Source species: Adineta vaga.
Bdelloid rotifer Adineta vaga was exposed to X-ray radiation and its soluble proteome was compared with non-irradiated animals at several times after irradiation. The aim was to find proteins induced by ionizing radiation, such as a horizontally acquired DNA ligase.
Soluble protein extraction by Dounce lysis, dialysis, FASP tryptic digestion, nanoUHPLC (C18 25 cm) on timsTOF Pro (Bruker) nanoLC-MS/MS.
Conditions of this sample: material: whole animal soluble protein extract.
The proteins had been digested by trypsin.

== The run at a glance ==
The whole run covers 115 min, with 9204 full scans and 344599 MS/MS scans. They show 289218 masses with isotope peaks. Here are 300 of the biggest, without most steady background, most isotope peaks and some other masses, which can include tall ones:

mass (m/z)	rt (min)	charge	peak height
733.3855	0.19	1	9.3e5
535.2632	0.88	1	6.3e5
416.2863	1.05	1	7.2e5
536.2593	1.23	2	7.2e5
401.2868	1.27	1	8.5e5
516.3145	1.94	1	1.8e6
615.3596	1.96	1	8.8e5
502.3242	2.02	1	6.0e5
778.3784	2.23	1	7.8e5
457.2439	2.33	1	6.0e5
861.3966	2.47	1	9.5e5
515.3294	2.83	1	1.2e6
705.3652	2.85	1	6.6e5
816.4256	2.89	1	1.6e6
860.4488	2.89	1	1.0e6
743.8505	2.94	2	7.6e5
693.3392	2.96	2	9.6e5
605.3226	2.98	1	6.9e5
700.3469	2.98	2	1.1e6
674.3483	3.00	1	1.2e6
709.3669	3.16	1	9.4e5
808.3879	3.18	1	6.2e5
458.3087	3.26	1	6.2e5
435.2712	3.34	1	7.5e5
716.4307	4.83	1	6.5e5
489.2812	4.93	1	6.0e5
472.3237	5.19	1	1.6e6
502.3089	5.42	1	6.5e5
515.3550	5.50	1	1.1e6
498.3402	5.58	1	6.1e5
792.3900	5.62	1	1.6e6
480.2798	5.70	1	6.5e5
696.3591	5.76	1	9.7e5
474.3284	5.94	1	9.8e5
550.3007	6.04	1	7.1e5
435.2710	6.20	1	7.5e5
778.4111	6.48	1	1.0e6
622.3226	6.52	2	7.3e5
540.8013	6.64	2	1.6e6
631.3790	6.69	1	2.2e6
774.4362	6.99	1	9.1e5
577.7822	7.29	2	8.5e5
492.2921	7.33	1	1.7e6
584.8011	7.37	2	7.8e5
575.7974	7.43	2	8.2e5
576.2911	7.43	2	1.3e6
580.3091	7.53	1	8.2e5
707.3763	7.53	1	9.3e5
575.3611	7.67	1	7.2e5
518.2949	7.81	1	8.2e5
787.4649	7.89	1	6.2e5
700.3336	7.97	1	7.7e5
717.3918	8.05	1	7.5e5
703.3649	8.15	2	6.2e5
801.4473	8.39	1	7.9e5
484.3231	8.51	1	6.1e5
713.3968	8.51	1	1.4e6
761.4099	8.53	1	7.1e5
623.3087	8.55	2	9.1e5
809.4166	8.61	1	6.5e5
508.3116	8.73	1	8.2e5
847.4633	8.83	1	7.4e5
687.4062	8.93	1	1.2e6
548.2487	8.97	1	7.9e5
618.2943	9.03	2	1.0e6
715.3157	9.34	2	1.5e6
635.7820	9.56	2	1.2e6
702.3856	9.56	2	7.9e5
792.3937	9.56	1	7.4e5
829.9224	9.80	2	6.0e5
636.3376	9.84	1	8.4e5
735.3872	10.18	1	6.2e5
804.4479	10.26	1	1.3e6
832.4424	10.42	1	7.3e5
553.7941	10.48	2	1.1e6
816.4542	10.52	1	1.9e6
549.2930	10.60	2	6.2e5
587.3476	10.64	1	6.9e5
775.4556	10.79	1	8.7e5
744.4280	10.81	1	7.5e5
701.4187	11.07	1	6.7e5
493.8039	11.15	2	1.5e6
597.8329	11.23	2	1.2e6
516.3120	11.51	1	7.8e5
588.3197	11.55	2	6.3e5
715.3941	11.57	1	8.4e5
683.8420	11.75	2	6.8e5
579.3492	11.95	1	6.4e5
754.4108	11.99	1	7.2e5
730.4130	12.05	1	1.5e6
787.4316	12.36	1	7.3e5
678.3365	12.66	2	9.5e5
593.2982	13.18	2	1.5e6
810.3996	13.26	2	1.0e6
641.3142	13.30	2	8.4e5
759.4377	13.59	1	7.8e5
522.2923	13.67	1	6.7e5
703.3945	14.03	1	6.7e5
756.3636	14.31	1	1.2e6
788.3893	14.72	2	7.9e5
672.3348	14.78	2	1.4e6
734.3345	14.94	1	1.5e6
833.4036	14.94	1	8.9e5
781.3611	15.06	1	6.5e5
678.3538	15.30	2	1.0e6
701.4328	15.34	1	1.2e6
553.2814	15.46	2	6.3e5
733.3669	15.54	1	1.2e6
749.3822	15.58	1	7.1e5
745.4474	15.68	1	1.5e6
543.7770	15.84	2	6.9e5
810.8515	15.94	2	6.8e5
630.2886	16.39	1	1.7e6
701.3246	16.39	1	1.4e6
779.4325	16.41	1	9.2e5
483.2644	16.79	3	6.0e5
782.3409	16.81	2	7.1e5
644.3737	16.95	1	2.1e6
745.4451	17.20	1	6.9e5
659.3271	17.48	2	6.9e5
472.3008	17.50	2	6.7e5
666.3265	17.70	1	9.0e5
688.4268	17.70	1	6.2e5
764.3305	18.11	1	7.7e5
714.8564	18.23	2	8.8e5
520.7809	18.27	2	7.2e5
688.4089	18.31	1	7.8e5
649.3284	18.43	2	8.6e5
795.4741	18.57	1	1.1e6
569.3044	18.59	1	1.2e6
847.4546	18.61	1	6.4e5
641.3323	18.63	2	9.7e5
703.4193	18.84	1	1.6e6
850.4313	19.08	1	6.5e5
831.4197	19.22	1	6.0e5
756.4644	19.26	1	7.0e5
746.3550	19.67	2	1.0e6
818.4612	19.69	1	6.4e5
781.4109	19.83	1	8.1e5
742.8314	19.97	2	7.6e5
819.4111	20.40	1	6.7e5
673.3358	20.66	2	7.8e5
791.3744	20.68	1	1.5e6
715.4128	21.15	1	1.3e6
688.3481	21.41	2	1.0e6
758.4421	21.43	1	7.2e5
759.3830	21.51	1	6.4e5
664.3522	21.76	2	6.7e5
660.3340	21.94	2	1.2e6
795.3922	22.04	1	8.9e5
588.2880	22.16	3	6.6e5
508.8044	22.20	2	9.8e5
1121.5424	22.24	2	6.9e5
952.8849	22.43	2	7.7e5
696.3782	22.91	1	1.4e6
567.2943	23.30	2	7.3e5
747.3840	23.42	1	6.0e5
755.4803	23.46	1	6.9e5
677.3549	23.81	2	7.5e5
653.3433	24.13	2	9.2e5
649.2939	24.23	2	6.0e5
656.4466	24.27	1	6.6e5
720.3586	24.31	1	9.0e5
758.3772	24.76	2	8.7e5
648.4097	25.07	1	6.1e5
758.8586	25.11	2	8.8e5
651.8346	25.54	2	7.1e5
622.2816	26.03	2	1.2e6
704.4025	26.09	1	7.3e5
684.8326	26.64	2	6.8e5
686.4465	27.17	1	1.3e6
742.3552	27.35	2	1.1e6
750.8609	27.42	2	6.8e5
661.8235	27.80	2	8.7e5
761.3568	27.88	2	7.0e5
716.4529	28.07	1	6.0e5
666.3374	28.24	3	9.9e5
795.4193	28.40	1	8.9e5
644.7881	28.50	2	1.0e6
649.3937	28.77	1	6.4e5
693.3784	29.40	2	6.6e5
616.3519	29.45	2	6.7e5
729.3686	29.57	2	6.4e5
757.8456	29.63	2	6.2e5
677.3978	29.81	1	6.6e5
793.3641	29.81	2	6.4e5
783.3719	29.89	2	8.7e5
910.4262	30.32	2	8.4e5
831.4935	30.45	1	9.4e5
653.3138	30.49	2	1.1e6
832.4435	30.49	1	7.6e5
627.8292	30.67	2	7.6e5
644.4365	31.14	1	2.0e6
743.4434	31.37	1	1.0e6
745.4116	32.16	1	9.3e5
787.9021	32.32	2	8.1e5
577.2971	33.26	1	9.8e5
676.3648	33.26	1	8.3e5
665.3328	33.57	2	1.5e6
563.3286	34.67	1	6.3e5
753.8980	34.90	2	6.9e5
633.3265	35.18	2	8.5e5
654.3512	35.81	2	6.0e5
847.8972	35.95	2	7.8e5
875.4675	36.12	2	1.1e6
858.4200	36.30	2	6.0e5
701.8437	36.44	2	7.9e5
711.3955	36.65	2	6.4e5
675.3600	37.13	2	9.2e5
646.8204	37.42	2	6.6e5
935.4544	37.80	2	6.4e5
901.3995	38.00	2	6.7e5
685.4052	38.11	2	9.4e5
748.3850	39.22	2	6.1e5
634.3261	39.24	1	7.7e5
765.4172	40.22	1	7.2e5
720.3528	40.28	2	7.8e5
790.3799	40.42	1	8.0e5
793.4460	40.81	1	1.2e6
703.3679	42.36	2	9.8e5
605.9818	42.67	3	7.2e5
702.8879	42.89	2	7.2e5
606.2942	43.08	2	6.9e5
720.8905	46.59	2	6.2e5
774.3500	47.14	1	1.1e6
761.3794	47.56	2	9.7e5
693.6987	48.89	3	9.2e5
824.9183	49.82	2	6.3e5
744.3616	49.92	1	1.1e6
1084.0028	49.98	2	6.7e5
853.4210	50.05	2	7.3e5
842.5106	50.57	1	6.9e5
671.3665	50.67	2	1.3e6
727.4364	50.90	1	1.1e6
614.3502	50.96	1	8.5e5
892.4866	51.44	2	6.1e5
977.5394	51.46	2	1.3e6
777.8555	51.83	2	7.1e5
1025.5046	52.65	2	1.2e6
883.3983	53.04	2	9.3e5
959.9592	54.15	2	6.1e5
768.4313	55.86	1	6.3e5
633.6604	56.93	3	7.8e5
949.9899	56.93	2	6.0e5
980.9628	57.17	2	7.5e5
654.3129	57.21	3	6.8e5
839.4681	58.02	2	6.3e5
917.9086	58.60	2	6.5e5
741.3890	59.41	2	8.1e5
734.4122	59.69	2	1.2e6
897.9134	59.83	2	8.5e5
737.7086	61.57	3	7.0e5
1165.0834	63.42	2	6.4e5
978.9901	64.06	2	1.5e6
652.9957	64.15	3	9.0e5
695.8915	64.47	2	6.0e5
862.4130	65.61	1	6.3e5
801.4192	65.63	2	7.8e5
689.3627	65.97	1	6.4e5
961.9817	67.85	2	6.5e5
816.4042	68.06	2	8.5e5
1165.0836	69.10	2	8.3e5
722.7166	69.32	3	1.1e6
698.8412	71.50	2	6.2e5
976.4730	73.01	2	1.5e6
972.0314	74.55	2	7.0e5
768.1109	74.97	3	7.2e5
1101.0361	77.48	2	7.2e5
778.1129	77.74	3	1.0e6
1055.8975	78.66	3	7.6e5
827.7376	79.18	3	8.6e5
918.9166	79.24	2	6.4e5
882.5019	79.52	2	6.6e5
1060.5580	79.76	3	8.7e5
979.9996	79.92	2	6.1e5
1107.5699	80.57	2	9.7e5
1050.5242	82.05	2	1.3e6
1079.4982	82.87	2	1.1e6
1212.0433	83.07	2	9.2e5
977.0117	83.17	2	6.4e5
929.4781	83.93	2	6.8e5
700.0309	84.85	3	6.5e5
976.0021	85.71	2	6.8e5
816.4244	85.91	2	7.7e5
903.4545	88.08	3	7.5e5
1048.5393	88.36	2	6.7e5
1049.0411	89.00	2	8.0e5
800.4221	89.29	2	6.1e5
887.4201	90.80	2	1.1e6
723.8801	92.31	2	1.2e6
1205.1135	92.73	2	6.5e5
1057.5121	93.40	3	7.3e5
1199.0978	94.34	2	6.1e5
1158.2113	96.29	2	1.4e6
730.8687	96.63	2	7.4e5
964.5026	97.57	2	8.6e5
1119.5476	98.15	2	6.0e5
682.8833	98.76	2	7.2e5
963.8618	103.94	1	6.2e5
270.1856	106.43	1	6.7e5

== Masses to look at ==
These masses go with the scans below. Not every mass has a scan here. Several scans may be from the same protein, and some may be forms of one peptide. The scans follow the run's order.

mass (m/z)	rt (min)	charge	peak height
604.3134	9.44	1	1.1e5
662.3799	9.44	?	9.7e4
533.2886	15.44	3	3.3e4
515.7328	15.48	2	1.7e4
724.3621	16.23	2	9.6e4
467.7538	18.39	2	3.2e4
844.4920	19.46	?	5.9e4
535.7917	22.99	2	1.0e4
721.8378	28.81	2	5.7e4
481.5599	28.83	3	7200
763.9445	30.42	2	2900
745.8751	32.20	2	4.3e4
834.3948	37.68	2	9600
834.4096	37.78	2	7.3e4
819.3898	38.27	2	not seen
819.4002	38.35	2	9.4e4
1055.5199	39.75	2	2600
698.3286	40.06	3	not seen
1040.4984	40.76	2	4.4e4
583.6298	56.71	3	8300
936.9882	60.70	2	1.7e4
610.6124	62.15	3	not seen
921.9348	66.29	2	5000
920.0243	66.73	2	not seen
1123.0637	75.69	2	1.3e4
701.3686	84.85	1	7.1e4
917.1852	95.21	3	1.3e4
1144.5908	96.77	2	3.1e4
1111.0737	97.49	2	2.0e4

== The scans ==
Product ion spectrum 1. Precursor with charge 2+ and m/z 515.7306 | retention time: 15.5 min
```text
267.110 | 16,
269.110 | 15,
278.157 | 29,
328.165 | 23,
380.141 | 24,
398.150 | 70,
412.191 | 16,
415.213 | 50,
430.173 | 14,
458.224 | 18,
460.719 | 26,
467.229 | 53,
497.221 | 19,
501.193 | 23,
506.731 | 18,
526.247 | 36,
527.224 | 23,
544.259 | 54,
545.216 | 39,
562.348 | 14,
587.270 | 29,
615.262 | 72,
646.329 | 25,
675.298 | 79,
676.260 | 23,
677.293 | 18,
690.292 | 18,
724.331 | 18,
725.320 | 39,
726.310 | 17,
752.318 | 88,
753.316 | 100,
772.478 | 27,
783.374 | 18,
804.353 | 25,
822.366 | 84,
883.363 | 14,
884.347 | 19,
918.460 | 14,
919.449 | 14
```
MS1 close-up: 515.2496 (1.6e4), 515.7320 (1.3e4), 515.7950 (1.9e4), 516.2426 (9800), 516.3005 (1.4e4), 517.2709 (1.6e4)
Assignments: y2 = 278.157 | y3 = 415.213 | y4 = 544.259 | y5 = 675.298 | y6 = 822.366 | b6 = 753.316 | b7 = 884.347 | y4-H2O = 526.247 | y4-NH3 = 527.224 | y6-H2O = 804.353 | a3 = 328.165 | p-H2O²⁺ = 506.731 | internal-EH = 267.110 | internal-HM = 269.110 | internal-MEH-H2O = 380.141 | internal-MEH = 398.150
Best candidate: [Gln->pyro-Glu]-QPFMEHMK - 0.95

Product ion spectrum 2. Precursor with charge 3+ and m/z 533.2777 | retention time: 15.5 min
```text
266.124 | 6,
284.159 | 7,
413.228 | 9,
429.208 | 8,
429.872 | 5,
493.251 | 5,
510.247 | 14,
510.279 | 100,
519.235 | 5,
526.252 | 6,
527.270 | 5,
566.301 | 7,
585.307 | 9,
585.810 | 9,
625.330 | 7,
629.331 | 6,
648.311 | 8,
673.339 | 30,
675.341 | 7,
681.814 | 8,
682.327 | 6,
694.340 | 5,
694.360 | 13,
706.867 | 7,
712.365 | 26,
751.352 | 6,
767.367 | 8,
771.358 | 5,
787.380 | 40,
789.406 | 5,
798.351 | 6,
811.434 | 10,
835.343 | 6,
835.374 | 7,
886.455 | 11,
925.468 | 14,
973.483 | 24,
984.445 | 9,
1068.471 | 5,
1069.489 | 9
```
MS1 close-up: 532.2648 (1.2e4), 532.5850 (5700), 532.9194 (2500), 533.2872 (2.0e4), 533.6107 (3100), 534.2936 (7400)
Assignments: y3 = 413.228 | y4 = 510.279 | y5 = 673.339 | y6 = 787.380 | y7 = 886.455 | y8 = 973.483 | y10²⁺ = 585.307 | y12²⁺ = 706.867 | b4 = 429.208 | b5 = 526.252 | b6 = 625.330 | b7 = 712.365 | b8 = 811.434 | b9 = 925.468 | y4-NH3 = 493.251 | b7-H2O = 694.360 | p-H2O³⁺ = 527.270 | internal-PVS = 284.159 | y10²⁺ M+1 = 585.810
Best candidate: ANDKPVSVNYPHTR - 0.99

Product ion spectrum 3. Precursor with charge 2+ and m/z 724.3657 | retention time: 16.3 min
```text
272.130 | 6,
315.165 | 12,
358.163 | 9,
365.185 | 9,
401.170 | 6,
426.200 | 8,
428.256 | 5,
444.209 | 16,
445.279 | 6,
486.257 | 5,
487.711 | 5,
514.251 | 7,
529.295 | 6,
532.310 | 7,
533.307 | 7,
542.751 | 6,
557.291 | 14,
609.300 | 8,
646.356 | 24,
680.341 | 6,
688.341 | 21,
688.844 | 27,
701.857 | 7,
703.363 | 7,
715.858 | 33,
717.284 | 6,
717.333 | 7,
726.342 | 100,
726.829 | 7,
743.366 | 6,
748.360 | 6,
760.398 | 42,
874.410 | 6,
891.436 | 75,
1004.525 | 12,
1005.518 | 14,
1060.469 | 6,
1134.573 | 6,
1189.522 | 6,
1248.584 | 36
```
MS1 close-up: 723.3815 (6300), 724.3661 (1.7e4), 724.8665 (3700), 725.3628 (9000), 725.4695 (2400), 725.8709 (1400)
Assignments: y4 = 445.279 | y5 = 532.310 | y6 = 646.356 | y7 = 760.398 | y8 = 891.436 | y9 = 1004.525 | y11 = 1248.584 | y12²⁺ = 688.844 | b3 = 315.165 | b4 = 444.209 | b5 = 557.291 | b6 = 688.341 | b10 = 1060.469 | y4-NH3 = 428.256 | y7-NH3 = 743.366 | y8-NH3 = 874.410 | y12-NH3²⁺ = 680.341 | b4-H2O = 426.200 | a5 = 529.295 | p-NH3²⁺ = 715.858 | internal-DEI = 358.163 | internal-KDEI = 486.257
Best candidate: AKDEIMNNSGQLK - 0.99

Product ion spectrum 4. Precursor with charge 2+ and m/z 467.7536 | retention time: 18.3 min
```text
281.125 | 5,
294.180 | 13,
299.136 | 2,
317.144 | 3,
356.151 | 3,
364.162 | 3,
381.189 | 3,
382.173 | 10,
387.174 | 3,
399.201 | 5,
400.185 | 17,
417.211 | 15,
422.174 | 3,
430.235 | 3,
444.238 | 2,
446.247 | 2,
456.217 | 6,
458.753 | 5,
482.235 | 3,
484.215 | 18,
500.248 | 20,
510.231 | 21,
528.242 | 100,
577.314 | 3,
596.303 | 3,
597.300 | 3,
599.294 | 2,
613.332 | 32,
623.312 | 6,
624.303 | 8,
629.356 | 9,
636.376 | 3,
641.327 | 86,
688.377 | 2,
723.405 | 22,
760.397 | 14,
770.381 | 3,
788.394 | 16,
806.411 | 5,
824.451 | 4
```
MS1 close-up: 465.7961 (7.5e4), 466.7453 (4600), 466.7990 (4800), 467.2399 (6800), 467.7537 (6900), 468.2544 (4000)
Assignments: y2 = 294.180 | y5 = 636.376 | y6 = 723.405 | b3 = 299.136 | b4 = 400.185 | b5 = 528.242 | b6 = 641.327 | b7 = 788.394 | b3-H2O = 281.125 | b4-H2O = 382.173 | b5-H2O = 510.231 | b6-H2O = 623.312 | b6-NH3 = 624.303 | b7-H2O = 770.381 | a5 = 500.248 | a6 = 613.332 | a7 = 760.397 | p-H2O²⁺ = 458.753 | internal-STQ = 317.144
Best candidate: QT[Dehydrated]STQLFK - 0.75

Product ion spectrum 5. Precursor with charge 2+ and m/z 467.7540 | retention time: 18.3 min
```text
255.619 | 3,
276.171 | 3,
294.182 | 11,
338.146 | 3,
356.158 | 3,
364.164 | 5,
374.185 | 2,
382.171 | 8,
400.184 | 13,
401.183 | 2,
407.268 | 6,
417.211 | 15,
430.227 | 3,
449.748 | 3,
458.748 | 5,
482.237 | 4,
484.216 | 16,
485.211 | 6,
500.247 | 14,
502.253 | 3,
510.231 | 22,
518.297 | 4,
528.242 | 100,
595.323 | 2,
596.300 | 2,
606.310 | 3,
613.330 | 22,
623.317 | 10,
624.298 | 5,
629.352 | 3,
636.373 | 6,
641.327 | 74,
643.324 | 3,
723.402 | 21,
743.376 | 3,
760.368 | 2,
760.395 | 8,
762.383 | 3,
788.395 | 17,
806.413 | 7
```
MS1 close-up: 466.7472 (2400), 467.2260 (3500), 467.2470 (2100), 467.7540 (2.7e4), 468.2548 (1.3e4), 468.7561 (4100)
Assignments: y2 = 294.182 | y3 = 407.268 | y5 = 636.373 | y6 = 723.402 | b4 = 400.184 | b5 = 528.242 | b6 = 641.327 | b7 = 788.395 | y2-H2O = 276.171 | y4-NH3 = 518.297 | b4-H2O = 382.171 | b5-H2O = 510.231 | b6-H2O = 623.317 | b6-NH3 = 624.298 | a5 = 500.247 | a6 = 613.330 | p-H2O²⁺ = 458.748 | internal-STQL = 430.227
Best candidate: QT[Dehydrated]STQLFK - 0.85

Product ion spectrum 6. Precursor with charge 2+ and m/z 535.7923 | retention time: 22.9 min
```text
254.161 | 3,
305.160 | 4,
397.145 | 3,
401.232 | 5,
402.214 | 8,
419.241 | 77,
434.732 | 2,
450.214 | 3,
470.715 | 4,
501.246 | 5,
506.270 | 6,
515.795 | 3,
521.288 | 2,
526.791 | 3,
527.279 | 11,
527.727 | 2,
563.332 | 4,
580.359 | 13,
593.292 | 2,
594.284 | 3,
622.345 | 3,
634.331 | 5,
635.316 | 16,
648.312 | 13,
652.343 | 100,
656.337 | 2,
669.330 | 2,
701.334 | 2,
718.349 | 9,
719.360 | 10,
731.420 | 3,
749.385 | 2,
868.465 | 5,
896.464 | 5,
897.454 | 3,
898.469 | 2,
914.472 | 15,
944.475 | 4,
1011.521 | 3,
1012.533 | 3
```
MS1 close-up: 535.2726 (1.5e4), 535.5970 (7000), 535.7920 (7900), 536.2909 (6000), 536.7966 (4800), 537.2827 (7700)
Assignments: y3 = 419.241 | y6 = 718.349 | y8 = 914.472 | b2 = 254.161 | b6 = 652.343 | b7 = 749.385 | b8 = 896.464 | y2-NH3 = 305.160 | y3-H2O = 401.232 | y3-NH3 = 402.214 | y6-NH3 = 701.334 | y8-NH3 = 897.454 | b6-H2O = 634.331 | b6-NH3 = 635.316 | a8 = 868.465 | p-H2O²⁺ = 526.791 | p-NH3²⁺ = 527.279 | internal-PVPSDP = 593.292
Best candidate: RPVPSDPFR - 0.95

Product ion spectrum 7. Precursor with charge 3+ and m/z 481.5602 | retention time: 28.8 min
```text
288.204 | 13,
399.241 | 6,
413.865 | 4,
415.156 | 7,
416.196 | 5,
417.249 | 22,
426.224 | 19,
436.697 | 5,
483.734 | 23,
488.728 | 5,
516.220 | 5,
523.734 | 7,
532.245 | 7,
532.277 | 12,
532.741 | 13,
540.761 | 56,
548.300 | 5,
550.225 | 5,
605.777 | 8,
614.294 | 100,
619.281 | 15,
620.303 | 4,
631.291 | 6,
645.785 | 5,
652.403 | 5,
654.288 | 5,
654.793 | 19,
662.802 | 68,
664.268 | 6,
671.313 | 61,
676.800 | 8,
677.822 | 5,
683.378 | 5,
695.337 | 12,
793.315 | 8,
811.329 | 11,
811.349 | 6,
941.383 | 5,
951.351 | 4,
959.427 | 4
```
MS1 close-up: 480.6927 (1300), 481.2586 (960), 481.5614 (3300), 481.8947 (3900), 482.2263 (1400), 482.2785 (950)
Assignments: y2 = 288.204 | y3 = 417.249 | y4 = 532.277 | y5 = 695.337 | y6²⁺ = 426.224 | y7²⁺ = 483.734 | y8²⁺ = 540.761 | y9²⁺ = 614.294 | y10²⁺ = 671.313 | y3-H2O = 399.241 | y8-NH3²⁺ = 532.245 | y9-NH3²⁺ = 605.777 | y10-NH3²⁺ = 662.802 | internal-DRYD = 550.225
Best candidate: TNFNDRYDELR - 0.99

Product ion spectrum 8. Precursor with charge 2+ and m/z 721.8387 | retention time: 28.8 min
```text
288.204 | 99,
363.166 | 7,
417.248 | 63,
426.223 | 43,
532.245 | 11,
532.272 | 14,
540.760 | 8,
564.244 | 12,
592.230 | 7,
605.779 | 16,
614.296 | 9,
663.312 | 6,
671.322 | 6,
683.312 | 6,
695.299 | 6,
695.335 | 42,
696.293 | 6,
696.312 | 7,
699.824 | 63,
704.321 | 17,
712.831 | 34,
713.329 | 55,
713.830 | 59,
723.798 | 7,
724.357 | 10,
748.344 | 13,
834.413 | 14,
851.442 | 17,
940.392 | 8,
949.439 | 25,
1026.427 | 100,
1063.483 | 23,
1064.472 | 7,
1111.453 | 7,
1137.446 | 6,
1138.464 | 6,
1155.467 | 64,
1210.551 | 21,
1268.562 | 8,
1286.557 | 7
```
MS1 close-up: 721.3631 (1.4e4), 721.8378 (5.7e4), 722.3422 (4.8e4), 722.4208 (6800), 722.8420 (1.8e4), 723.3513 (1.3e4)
Same neutral mass as scan 7, at another charge and at about the same time. Recurring here: that scan's y2, y3, y4, y5, y6²⁺, y8²⁺, y9²⁺ and y10²⁺.
Assignments: y2 = 288.204 | y3 = 417.248 | y4 = 532.272 | y5 = 695.335 | y6 = 851.442 | y6²⁺ = 426.223 | y8²⁺ = 540.760 | y9²⁺ = 614.296 | y10²⁺ = 671.322 | b3 = 363.166 | b5 = 592.230 | b6 = 748.344 | b8 = 1026.427 | b9 = 1155.467 | b10 = 1268.562 | y6-NH3 = 834.413 | y7-NH3 = 949.439 | y8-NH3 = 1063.483 | y8-NH3²⁺ = 532.245 | y9-NH3 = 1210.551 | y9-NH3²⁺ = 605.779 | b9-H2O = 1137.446 | b9-NH3 = 1138.464 | a5 = 564.244 | p-H2O²⁺ = 712.831 | p-NH3²⁺ = 713.329 | p-NH3²⁺ M+1 = 713.830
Best candidate: TNFNDRYDELR - 0.99

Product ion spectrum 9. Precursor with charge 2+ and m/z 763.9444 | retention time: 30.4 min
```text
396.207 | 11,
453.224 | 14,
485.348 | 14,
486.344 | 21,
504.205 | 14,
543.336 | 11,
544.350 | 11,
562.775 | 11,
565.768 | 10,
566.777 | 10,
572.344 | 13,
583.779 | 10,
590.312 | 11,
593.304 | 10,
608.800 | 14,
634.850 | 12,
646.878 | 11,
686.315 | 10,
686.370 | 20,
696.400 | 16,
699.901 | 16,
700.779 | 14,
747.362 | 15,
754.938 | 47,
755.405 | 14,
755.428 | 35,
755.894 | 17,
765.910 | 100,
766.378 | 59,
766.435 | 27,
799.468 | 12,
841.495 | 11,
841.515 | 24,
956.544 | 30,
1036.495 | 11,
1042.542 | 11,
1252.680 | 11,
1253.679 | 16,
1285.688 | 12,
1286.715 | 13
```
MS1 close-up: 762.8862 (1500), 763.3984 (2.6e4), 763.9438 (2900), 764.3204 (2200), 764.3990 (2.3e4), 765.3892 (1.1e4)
Assignments: no assignments
Best candidate: none found

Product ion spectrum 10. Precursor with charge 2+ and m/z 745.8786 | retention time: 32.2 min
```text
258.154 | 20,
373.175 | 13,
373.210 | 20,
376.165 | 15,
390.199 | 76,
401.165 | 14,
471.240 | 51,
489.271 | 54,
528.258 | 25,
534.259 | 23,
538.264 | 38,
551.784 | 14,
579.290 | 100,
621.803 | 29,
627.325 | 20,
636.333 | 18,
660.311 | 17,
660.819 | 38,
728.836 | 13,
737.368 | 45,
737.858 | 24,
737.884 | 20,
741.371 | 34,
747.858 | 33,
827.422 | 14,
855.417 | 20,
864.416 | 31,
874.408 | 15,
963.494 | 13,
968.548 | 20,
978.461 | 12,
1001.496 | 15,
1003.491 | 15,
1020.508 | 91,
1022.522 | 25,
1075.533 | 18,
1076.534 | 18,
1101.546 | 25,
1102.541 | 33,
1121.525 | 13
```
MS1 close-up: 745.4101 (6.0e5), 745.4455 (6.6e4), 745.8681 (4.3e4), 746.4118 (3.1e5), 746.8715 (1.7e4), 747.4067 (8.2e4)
Assignments: y3 = 390.199 | y4 = 489.271 | y5 = 636.333 | y7 = 864.416 | y8 = 963.494 | y9 = 1020.508 | y10²⁺ = 579.290 | y11²⁺ = 660.819 | b4 = 471.240 | b5 = 528.258 | b6 = 627.325 | b7 = 741.371 | b8 = 855.417 | b10 = 1101.546 | y3-NH3 = 373.175 | y9-NH3 = 1003.491 | a8 = 827.422 | p-NH3²⁺ = 737.368 | internal-NNF = 376.165 | b10 M+1 = 1102.541
Best candidate: GLYHGVNNFVNEK - 0.75

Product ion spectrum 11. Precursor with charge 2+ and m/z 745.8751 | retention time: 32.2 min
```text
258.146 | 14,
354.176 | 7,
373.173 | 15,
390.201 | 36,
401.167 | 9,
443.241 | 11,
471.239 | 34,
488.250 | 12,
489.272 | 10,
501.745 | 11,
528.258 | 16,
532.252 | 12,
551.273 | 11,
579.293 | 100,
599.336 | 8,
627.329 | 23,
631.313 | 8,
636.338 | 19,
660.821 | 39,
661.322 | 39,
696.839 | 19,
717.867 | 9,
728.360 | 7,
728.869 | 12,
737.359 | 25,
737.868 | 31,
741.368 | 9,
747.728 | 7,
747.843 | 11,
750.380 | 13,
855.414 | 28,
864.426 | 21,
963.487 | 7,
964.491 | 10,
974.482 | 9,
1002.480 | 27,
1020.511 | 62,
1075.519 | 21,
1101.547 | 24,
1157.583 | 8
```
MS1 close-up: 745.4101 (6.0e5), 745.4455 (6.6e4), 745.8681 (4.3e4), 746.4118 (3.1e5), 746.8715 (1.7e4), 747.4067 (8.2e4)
Assignments: y3 = 390.201 | y4 = 489.272 | y5 = 636.338 | y6 = 750.380 | y7 = 864.426 | y8 = 963.487 | y9 = 1020.511 | y10 = 1157.583 | y10²⁺ = 579.293 | y11²⁺ = 660.821 | b4 = 471.239 | b5 = 528.258 | b6 = 627.329 | b7 = 741.368 | b8 = 855.414 | b9 = 1002.480 | b9²⁺ = 501.745 | b10 = 1101.547 | b10²⁺ = 551.273 | y2-H2O = 258.146 | y3-NH3 = 373.173 | a4 = 443.241 | a6 = 599.336 | a9 = 974.482 | p-NH3²⁺ = 737.359 | y11²⁺ M+1 = 661.322
Best candidate: GLYHGVNNFVNEK - 0.75

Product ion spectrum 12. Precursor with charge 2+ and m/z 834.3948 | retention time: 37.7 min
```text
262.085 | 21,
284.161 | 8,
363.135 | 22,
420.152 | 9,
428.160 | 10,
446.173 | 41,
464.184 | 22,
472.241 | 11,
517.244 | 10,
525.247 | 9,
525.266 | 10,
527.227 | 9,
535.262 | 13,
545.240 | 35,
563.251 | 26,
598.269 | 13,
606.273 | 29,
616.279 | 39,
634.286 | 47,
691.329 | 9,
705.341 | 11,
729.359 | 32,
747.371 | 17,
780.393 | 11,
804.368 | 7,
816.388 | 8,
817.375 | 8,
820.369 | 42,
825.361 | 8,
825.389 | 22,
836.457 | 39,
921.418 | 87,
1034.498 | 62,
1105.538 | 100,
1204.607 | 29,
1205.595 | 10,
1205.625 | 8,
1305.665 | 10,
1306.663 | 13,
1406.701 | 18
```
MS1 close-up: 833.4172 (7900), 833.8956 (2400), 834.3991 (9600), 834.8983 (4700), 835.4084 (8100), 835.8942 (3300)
Assignments: y5 = 606.273 | y6 = 705.341 | y7 = 820.369 | y8 = 921.418 | y9 = 1034.498 | y10 = 1105.538 | y13 = 1406.701 | b2 = 262.085 | b5 = 563.251 | b6 = 634.286 | b7 = 747.371 | b5-H2O = 545.240 | b6-H2O = 616.279 | b7-H2O = 729.359 | p-H2O²⁺ = 825.389
Best candidate: TC[Carbamidomethyl]STIALTDVNSED[Methyl]K - 0.50; else TC[Carbamidomethyl]STIALTDVNSE[Methyl]DK - 0.35

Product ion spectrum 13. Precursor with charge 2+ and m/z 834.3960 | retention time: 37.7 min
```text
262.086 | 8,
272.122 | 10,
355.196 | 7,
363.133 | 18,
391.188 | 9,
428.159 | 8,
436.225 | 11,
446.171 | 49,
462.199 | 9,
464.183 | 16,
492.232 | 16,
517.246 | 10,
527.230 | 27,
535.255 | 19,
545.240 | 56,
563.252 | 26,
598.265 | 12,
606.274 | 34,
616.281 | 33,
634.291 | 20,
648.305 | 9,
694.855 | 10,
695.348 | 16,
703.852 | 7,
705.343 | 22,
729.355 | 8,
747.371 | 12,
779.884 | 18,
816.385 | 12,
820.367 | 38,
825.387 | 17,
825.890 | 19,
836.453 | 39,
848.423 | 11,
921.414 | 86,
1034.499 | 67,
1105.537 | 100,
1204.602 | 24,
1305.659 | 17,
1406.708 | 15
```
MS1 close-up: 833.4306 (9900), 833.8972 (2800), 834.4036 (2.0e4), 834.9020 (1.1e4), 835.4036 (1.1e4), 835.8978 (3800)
Assignments: y4 = 492.232 | y5 = 606.274 | y6 = 705.343 | y7 = 820.367 | y8 = 921.414 | y9 = 1034.499 | y10 = 1105.537 | y13 = 1406.708 | y13²⁺ = 703.852 | b2 = 262.086 | b5 = 563.252 | b6 = 634.291 | b7 = 747.371 | b8 = 848.423 | y13-H2O²⁺ = 694.855 | y13-NH3²⁺ = 695.348 | b5-H2O = 545.240 | b6-H2O = 616.281 | b7-H2O = 729.355 | a5 = 535.255 | p-H2O²⁺ = 825.387 | p-NH3²⁺ = 825.890 | internal-C[Carbamidomethyl]STI = 462.199
Best candidate: TC[Carbamidomethyl]STIALTDVNSED[Methyl]K - 0.50; else TC[Carbamidomethyl]STIALTDVNSE[Methyl]DK - 0.30

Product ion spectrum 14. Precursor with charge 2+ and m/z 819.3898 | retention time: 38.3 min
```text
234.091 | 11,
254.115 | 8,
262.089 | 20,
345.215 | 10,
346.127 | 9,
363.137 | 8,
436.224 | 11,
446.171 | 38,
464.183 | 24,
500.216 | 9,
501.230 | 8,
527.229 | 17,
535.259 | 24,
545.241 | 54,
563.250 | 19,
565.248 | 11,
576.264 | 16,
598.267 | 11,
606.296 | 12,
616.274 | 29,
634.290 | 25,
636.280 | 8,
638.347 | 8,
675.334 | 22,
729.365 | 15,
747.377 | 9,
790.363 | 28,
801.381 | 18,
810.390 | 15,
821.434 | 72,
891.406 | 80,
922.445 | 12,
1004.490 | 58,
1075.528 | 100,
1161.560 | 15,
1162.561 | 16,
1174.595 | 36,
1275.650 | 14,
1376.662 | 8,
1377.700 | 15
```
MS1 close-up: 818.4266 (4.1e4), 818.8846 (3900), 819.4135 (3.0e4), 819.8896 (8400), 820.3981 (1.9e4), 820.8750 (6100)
Assignments: y5 = 576.264 | y6 = 675.334 | y7 = 790.363 | y8 = 891.406 | y9 = 1004.490 | y10 = 1075.528 | y11 = 1174.595 | y12 = 1275.650 | b3 = 363.137 | b4 = 464.183 | b5 = 563.250 | b6 = 634.290 | b7 = 747.377 | b13 = 1376.662 | b4-H2O = 446.171 | b5-H2O = 545.241 | b6-H2O = 616.274 | b7-H2O = 729.365 | a5 = 535.259 | a6 = 606.296 | p-H2O²⁺ = 810.390 | internal-C[Propionamide]S-CO = 234.091 | internal-C[Propionamide]S = 262.089
Best candidate: TC[Propionamide]STVALTDVNAEDK - 0.70

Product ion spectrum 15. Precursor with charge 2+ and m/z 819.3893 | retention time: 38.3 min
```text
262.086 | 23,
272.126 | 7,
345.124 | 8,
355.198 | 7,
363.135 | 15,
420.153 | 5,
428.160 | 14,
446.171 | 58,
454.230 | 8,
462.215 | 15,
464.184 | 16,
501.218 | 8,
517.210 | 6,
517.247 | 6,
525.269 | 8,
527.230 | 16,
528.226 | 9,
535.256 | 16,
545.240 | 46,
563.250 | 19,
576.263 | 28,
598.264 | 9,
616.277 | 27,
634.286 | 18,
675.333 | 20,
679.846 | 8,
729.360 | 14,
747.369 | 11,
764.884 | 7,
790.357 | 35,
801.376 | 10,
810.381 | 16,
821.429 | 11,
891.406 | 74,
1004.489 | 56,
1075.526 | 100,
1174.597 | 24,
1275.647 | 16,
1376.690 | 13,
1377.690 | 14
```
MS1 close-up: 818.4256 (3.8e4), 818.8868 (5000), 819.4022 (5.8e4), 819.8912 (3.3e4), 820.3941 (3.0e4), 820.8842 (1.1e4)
Assignments: y4 = 462.215 | y5 = 576.263 | y6 = 675.333 | y7 = 790.357 | y8 = 891.406 | y9 = 1004.489 | y10 = 1075.526 | y11 = 1174.597 | y12 = 1275.647 | b3 = 363.135 | b4 = 464.184 | b5 = 563.250 | b6 = 634.286 | b7 = 747.369 | b3-H2O = 345.124 | b4-H2O = 446.171 | b5-H2O = 545.240 | b6-H2O = 616.277 | b7-H2O = 729.360 | a5 = 535.256 | p-H2O²⁺ = 810.381 | internal-C[Propionamide]S = 262.086
Best candidate: TC[Propionamide]STVALTDVNAEDK - 0.70

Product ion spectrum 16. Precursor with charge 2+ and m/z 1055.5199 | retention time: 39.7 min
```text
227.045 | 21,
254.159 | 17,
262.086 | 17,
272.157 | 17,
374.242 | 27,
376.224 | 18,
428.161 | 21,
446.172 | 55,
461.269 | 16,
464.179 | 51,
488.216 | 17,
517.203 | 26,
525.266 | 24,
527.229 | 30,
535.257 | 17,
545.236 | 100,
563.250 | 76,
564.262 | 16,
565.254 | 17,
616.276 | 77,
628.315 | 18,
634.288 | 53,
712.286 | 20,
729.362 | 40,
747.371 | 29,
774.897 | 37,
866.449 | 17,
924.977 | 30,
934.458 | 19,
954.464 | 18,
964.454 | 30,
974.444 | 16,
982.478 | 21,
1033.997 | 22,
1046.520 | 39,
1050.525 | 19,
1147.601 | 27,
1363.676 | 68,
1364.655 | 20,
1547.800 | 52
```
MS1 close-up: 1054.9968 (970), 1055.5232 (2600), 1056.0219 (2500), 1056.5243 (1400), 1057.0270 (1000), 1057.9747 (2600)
Assignments: y4 = 374.242 | y5 = 461.269 | y11 = 1147.601 | y13 = 1363.676 | y15 = 1547.800 | y18²⁺ = 924.977 | b2 = 262.086 | b5 = 563.250 | b6 = 634.288 | b7 = 747.371 | b19²⁺ = 982.478 | b5-H2O = 545.236 | b6-H2O = 616.276 | b7-H2O = 729.362 | a5 = 535.257 | p-H2O²⁺ = 1046.520
Best candidate: TC[Carbamidomethyl]STIALTDVNSED[Methyl]KSGLGK - 0.20; else TC[Carbamidomethyl]STIALTDVNSE[Methyl]DKSGLGK - 0.15

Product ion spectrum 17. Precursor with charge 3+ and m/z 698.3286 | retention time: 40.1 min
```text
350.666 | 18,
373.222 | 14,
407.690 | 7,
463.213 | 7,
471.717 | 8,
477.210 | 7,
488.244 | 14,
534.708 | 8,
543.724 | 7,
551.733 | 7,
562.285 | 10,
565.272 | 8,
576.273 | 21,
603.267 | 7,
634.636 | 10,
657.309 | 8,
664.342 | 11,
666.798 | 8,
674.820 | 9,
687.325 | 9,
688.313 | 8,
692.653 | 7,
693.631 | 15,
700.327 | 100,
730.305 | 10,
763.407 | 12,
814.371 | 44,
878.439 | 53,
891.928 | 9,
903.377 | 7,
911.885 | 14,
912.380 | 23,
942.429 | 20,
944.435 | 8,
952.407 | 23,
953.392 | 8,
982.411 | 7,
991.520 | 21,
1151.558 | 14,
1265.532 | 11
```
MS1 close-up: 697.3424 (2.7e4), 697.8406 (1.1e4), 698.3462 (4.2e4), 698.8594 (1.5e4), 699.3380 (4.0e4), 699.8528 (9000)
Assignments: y3 = 373.222 | y4 = 488.244 | y5 = 603.267 | y6 = 700.327 | y6²⁺ = 350.666 | y7 = 814.371 | y7²⁺ = 407.690 | y8 = 942.429 | y8²⁺ = 471.717 | y9²⁺ = 551.733 | b6 = 565.272 | b7 = 664.342 | b8 = 763.407 | b9 = 878.439 | b10 = 991.520 | b11 = 1151.558 | b11²⁺ = 576.273 | p-NH3³⁺ = 692.653
Best candidate: SSHPGVVVDLC[Carbamidomethyl]QNPDDPTR - 0.99

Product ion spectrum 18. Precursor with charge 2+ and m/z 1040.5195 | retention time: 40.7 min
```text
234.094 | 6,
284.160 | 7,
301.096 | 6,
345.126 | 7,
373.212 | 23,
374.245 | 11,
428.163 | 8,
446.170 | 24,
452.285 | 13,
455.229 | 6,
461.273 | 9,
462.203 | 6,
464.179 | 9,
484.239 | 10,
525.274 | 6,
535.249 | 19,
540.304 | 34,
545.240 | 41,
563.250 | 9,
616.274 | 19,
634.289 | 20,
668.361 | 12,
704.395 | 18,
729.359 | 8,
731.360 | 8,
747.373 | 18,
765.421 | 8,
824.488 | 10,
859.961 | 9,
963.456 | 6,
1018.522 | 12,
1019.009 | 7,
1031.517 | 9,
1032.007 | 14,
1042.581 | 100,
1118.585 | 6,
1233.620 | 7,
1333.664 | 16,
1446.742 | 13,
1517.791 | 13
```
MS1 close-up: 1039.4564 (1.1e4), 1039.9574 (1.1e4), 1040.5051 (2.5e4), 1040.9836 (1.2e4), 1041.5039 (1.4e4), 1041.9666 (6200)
Assignments: y4 = 374.245 | y5 = 461.273 | y7 = 704.395 | y10 = 1018.522 | y13 = 1333.664 | y14 = 1446.742 | y15 = 1517.791 | b4 = 464.179 | b5 = 563.250 | b6 = 634.289 | b7 = 747.373 | b9 = 963.456 | b3-H2O = 345.126 | b4-H2O = 446.170 | b5-H2O = 545.240 | b6-H2O = 616.274 | b7-H2O = 729.359 | p-H2O²⁺ = 1031.517 | p-NH3²⁺ = 1032.007 | internal-C[Propionamide]STV = 462.203
Best candidate: TC[Propionamide]STVALTDVNAEDKSGLGK - 0.40

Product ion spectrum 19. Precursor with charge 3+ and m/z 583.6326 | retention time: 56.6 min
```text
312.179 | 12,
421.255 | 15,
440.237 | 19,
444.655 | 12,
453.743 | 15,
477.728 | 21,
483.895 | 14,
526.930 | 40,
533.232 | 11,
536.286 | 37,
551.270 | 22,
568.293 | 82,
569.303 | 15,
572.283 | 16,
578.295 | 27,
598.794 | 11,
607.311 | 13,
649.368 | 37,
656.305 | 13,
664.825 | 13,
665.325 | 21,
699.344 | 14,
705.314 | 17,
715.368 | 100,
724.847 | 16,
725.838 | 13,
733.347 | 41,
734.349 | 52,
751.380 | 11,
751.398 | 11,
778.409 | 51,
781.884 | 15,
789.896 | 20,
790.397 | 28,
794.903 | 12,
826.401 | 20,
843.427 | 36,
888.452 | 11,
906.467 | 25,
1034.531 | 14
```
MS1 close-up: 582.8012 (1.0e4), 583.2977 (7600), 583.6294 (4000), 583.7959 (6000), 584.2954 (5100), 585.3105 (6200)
Assignments: no assignments
Best candidate: unknown

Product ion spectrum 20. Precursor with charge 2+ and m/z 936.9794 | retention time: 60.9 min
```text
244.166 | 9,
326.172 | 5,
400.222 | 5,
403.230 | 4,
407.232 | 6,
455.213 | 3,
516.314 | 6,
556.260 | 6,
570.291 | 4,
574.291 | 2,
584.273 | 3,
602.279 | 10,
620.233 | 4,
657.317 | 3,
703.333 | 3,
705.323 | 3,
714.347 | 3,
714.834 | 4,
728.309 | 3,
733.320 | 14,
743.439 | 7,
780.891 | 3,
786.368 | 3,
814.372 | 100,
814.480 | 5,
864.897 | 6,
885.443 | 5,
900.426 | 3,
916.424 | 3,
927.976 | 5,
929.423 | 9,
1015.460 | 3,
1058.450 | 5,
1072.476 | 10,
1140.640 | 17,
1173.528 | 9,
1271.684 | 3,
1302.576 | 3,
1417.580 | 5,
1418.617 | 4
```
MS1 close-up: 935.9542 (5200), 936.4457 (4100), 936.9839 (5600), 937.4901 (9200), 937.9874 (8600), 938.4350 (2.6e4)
Assignments: no assignments
Best candidate: not identified

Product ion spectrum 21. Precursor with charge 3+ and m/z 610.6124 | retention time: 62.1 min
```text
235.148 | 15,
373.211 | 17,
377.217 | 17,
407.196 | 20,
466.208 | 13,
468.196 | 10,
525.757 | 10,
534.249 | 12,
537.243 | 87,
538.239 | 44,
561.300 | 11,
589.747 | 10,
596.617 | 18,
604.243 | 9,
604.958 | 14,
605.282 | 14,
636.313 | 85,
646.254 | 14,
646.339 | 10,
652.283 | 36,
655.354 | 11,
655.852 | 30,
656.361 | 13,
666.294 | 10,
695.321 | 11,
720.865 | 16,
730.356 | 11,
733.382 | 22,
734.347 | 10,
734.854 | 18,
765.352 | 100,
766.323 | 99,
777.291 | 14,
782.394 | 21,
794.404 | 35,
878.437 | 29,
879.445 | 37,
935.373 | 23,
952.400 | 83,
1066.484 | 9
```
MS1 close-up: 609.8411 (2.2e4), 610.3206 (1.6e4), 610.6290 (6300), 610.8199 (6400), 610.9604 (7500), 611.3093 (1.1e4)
Assignments: y3 = 407.196 | y4 = 538.239 | y5 = 652.283 | y6 = 766.323 | y7 = 952.400 | b5 = 466.208 | b6 = 537.243 | b7 = 636.313 | b8 = 765.352 | b9 = 878.437 | y7-NH3 = 935.373 | y7-NH3²⁺ = 468.196
Best candidate: GHEAAAVELWNNMMQ[Deamidated]K - 0.95

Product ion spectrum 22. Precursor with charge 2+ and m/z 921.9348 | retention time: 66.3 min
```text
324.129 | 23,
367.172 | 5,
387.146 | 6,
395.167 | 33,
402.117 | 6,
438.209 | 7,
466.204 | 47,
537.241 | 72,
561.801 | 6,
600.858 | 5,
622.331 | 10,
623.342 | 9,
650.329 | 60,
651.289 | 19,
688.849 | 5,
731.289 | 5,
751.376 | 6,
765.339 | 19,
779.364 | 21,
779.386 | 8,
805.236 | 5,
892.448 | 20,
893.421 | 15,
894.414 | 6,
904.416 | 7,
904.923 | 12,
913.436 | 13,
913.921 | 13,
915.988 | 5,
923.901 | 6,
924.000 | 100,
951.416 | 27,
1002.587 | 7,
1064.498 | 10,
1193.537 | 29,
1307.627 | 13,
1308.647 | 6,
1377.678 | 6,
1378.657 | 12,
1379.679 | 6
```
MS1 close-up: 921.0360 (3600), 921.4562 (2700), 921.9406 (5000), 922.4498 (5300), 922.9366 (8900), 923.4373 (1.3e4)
Assignments: y5 = 651.289 | y6 = 765.339 | y7 = 951.416 | y8 = 1064.498 | y9 = 1193.537 | y11 = 1377.678 | y15²⁺ = 893.421 | b3 = 324.129 | b4 = 395.167 | b5 = 466.204 | b6 = 537.241 | b7 = 650.329 | b8 = 779.364 | b9 = 892.448 | y13-H2O²⁺ = 751.376 | a4 = 367.172 | a5 = 438.209 | a7 = 622.331 | p-NH3²⁺ = 913.436
Best candidate: GHEAAAIELWNNMMQK - 0.98

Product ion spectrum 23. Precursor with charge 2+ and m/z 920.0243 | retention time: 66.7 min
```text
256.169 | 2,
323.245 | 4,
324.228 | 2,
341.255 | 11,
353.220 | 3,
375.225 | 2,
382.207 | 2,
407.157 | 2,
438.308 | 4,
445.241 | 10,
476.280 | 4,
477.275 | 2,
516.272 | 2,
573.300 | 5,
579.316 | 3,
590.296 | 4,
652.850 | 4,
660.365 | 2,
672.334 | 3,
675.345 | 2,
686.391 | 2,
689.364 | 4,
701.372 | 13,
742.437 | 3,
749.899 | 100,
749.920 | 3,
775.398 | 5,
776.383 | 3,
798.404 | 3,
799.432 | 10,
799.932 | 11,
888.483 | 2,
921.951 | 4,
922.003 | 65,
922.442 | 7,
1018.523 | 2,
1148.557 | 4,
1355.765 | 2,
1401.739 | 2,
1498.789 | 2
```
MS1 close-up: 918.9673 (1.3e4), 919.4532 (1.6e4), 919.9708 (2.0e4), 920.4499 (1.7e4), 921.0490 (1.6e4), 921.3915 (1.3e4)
Assignments: y3 = 375.225 | y11²⁺ = 652.850 | y12 = 1401.739 | y12²⁺ = 701.372 | y13 = 1498.789 | y13²⁺ = 749.899 | y14²⁺ = 799.432 | b3 = 341.255 | b4 = 438.308 | b3-H2O = 323.245 | b3-NH3 = 324.228 | y14²⁺ M+1 = 799.932
Best candidate: LKVPPPINQFTQTLDK - 0.90

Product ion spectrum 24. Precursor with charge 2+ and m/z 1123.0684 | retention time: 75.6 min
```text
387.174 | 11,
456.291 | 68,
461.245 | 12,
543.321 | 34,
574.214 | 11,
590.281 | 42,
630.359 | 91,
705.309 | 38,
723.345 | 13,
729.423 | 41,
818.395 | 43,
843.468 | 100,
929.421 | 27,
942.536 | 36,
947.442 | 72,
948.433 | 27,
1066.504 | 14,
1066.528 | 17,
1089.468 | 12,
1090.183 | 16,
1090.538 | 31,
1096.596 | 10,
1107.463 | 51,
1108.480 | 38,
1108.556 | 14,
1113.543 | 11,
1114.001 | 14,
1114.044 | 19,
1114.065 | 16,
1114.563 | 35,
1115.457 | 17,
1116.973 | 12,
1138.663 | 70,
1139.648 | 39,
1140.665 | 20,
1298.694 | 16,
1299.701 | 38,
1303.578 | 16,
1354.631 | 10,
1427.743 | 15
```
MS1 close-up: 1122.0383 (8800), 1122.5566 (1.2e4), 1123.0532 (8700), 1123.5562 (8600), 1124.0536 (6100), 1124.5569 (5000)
Assignments: y4 = 456.291 | y5 = 543.321 | y6 = 630.359 | y7 = 729.423 | y8 = 843.468 | y9 = 942.536 | y11 = 1138.663 | y12 = 1298.694 | y13 = 1427.743 | y19²⁺ = 1066.528 | b4 = 461.245 | b6 = 705.309 | b7 = 818.395 | b8 = 947.442 | b9 = 1107.463 | b11 = 1303.578 | b8-H2O = 929.421 | b9-H2O = 1089.468 | p-H2O²⁺ = 1114.065 | p-NH3²⁺ = 1114.563
Best candidate: LPSYDELEC[Carbamidomethyl]PVVNVSSPALR - 0.80; else LPSYEDLEC[Carbamidomethyl]PVVNVSSPALR - 0.05

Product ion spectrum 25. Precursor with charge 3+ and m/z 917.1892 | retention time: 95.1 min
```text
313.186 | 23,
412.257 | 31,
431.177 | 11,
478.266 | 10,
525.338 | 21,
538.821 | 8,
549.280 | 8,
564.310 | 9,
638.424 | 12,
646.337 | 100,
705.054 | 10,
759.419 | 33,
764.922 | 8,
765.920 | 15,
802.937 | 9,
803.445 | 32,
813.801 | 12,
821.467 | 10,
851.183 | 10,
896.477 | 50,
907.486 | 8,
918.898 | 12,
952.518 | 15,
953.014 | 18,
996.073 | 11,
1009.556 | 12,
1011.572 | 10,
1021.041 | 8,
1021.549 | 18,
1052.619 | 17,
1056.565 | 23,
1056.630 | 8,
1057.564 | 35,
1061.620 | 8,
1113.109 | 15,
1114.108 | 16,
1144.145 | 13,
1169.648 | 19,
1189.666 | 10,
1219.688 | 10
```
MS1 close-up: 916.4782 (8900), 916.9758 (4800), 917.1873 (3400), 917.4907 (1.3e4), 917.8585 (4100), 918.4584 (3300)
Assignments: y4 = 549.280 | y5 = 646.337 | y6 = 759.419 | y7 = 896.477 | y8 = 1009.556 | y16²⁺ = 952.518 | y17²⁺ = 1021.041 | y18²⁺ = 1056.565 | y19²⁺ = 1113.109 | y20²⁺ = 1169.648 | b3 = 313.186 | b4 = 412.257 | b5 = 525.338 | b6 = 638.424 | b11 = 1189.666 | b14²⁺ = 764.922 | b15²⁺ = 821.467 | b18²⁺ = 996.073 | b19²⁺ = 1052.619 | y16²⁺ M+1 = 953.014 | y17²⁺ M+1 = 1021.549
Best candidate: AQLVLIAHDVEPIELVLHLPTLC[Carbamidomethyl]R - 0.99

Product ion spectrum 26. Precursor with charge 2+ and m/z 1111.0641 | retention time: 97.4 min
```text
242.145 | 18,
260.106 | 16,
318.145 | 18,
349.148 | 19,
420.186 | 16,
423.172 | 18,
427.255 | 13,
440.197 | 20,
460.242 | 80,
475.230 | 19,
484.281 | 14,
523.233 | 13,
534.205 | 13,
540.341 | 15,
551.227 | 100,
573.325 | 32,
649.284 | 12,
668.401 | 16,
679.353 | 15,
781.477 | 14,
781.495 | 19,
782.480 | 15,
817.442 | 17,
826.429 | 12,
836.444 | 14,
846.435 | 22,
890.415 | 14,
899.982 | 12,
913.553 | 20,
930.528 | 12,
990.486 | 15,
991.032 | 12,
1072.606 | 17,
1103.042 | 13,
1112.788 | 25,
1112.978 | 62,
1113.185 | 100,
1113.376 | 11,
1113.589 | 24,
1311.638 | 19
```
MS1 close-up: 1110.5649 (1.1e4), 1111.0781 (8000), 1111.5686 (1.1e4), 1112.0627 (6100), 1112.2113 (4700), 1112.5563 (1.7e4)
Assignments: y4 = 460.242 | y5 = 573.325 | y7 = 846.435 | y9 = 1072.606 | y15²⁺ = 899.982 | b3 = 260.106 | b4 = 423.172 | b5 = 551.227 | b8 = 890.415 | b5-NH3 = 534.205 | a5 = 523.233 | internal-GYQ = 349.148 | internal-AGYQ = 420.186
Best candidate: MAGYQPELVC[Carbamidomethyl]LLSWLPTDK - 0.90
Likely co-fragmented peptide: ALLELQLQQEDLFQTFQR, charge 2, m/z 1110.59; its peaks: b4 = 427.255 | b5 = 540.341 | b6 = 668.401 | y5 = 679.353 | y10 = 1311.638

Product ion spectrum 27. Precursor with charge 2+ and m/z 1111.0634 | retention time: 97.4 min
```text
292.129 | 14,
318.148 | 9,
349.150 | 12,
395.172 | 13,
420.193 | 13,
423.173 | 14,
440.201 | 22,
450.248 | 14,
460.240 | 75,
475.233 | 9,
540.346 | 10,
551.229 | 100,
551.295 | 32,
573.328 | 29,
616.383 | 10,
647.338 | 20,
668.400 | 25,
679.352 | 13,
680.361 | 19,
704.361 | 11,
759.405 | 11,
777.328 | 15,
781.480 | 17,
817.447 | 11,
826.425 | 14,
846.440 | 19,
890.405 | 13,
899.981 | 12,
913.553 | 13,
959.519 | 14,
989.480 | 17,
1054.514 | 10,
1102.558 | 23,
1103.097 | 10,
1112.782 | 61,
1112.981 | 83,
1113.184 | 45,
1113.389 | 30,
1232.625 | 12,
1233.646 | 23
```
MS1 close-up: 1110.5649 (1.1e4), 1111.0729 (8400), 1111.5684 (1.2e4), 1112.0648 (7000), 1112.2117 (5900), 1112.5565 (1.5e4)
The same precursor as scan 26 and at about the same time. Recurring here: scan 26's b4, b5, b8, y4, y5, y7 and y15²⁺.
Assignments: y4 = 460.240 | y5 = 573.328 | y6 = 759.405 | y7 = 846.440 | y8 = 959.519 | y10 = 1232.625 | y15²⁺ = 899.981 | b4 = 423.173 | b5 = 551.229 | b7 = 777.328 | b8 = 890.405 | b9 = 989.480 | p-NH3²⁺ = 1102.558 | internal-AGY = 292.129 | internal-GYQ = 349.150
Best candidate: MAGYQPELVC[Carbamidomethyl]LLSWLPTDK - 0.99
Likely co-fragmented peptide: ALLELQLQQEDLFQTFQR, charge 2, m/z 1110.59; its peaks: y3 = 450.248 | y4 = 551.295 | b6 = 668.400 | y5 = 679.352 | b7 = 781.480 | y6 = 826.425

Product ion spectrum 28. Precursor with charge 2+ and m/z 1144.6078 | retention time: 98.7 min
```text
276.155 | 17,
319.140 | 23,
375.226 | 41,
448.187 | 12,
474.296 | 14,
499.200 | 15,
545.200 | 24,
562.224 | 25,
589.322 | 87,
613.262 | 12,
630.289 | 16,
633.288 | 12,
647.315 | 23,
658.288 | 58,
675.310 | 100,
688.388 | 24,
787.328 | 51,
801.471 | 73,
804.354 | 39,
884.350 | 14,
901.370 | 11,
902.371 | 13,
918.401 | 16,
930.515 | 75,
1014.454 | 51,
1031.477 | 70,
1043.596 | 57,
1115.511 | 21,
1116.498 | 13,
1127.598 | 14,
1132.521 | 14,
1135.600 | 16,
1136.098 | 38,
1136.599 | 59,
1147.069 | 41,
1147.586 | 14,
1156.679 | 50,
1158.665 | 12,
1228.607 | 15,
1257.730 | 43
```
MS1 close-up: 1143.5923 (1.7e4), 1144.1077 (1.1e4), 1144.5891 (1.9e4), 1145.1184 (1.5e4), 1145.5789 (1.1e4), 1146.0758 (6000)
Assignments: y2 = 276.155 | y3 = 375.226 | y4 = 474.296 | y5 = 589.322 | y6 = 688.388 | y7 = 801.471 | y8 = 930.515 | y9 = 1043.596 | y10 = 1156.679 | y11 = 1257.730 | b3 = 319.140 | b4 = 448.187 | b5 = 562.224 | b6 = 675.310 | b7 = 804.354 | b8 = 918.401 | b9 = 1031.477 | b10 = 1132.521 | b5-NH3 = 545.200 | b6-NH3 = 658.288 | b7-NH3 = 787.328 | b8-NH3 = 901.370 | b9-NH3 = 1014.454 | b10-NH3 = 1115.511 | b11-NH3 = 1228.607 | a6 = 647.315 | p-H2O²⁺ = 1135.600 | p-NH3²⁺ = 1136.098 | p-NH3²⁺ M+1 = 1136.599
Best candidate: GNFENLENLTLLELVDVVEK - 0.99

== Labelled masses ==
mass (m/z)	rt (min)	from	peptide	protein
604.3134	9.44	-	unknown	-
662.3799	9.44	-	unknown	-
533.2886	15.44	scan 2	ANDKPVSVNYPHTR	V-SNARE coiled-coil homology domain-containing protein (A0A814AVR3)
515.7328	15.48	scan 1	[Gln->pyro-Glu]-QPFMEHMK	Phospholipase B1, membrane-associated (A0A813WYJ4)
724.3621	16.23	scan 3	AKDEIMNNSGQLK	Cytoplasmic dynein 2 heavy chain 1 (A0A814QR28)
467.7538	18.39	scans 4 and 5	QT[Dehydrated]STQLFK	60S ribosomal protein L7a (A0A815D071)
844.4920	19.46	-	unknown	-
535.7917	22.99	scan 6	RPVPSDPFR	NADH dehydrogenase [ubiquinone] 1 alpha subcomplex subunit 8 (A0A816CCQ9)
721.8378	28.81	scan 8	TNFNDRYDELR	60S ribosomal protein L7a (A0A815D071)
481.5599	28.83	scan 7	TNFNDRYDELR	60S ribosomal protein L7a (A0A815D071)
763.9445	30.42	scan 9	unknown	-
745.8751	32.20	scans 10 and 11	GLYHGVNNFVNEK (uncertain)	-
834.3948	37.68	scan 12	TC[Carbamidomethyl]STIALTDVNSED[Methyl]K (site uncertain)	a variant or close relative of 60S ribosomal protein L7a (A0A815D071)
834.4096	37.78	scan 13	TC[Carbamidomethyl]STIALTDVNSED[Methyl]K (site uncertain)	a variant or close relative of 60S ribosomal protein L7a (A0A815D071)
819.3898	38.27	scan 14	TC[Propionamide]STVALTDVNAEDK (uncertain)	60S ribosomal protein L7a (A0A815D071), if the peptide is right
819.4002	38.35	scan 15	TC[Propionamide]STVALTDVNAEDK (uncertain)	60S ribosomal protein L7a (A0A815D071), if the peptide is right
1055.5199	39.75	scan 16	TC[Carbamidomethyl]STIALTDVNSED[Methyl]KSGLGK (only a guess)	a variant or close relative of 60S ribosomal protein L7a (A0A815D071), if the peptide is right
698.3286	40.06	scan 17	SSHPGVVVDLC[Carbamidomethyl]QNPDDPTR	V-SNARE coiled-coil homology domain-containing protein (A0A814AVR3)
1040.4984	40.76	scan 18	TC[Propionamide]STVALTDVNAEDKSGLGK (only a guess)	60S ribosomal protein L7a (A0A815D071), if the peptide is right
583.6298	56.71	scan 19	unknown	-
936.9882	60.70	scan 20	unknown	-
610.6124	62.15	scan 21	GHEAAAVELWNNMMQ[Deamidated]K	a variant or close relative of Phospholipase B1, membrane-associated (A0A813WYJ4)
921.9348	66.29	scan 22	GHEAAAIELWNNMMQK	Phospholipase B1, membrane-associated (A0A813WYJ4)
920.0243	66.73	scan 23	LKVPPPINQFTQTLDK	60S ribosomal protein L7a (A0A815D071)
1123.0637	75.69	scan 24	LPSYDELEC[Carbamidomethyl]PVVNVSSPALR (uncertain)	-
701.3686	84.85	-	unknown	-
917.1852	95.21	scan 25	AQLVLIAHDVEPIELVLHLPTLC[Carbamidomethyl]R	60S ribosomal protein L7a (A0A815D071)
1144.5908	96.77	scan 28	GNFENLENLTLLELVDVVEK	Cytoplasmic dynein 2 heavy chain 1 (A0A814QR28)
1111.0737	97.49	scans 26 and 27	MAGYQPELVC[Carbamidomethyl]LLSWLPTDK	V-SNARE coiled-coil homology domain-containing protein (A0A814AVR3)

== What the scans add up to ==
- Scans 1, 21 and 22: 3 peptides of Phospholipase B1, membrane-associated (EDS130_LOCUS7625, A0A813WYJ4, Adineta ricciae) or of its close relatives.
- Scans 2, 17, 26 and 27: 3 peptides of V-SNARE coiled-coil homology domain-containing protein (EDS130_LOCUS10588, A0A814AVR3, Adineta ricciae). These scans cover residues 179-197, 265-278 and 642-660 of its 1351 residues.
- Scans 3 and 28: 2 peptides of Cytoplasmic dynein 2 heavy chain 1 (EDS130_LOCUS21163, A0A814QR28, Adineta ricciae). These scans cover residues 198-217 and 1247-1259 of its 4298 residues.
- Scans 5, 7, 8, 12, 13, 23 and 25: 5 peptides of 60S ribosomal protein L7a (EDS130_LOCUS30138, A0A815D071, Adineta ricciae) or of its close relatives. Scans 4, 14, 15, 16 and 18 may belong here too.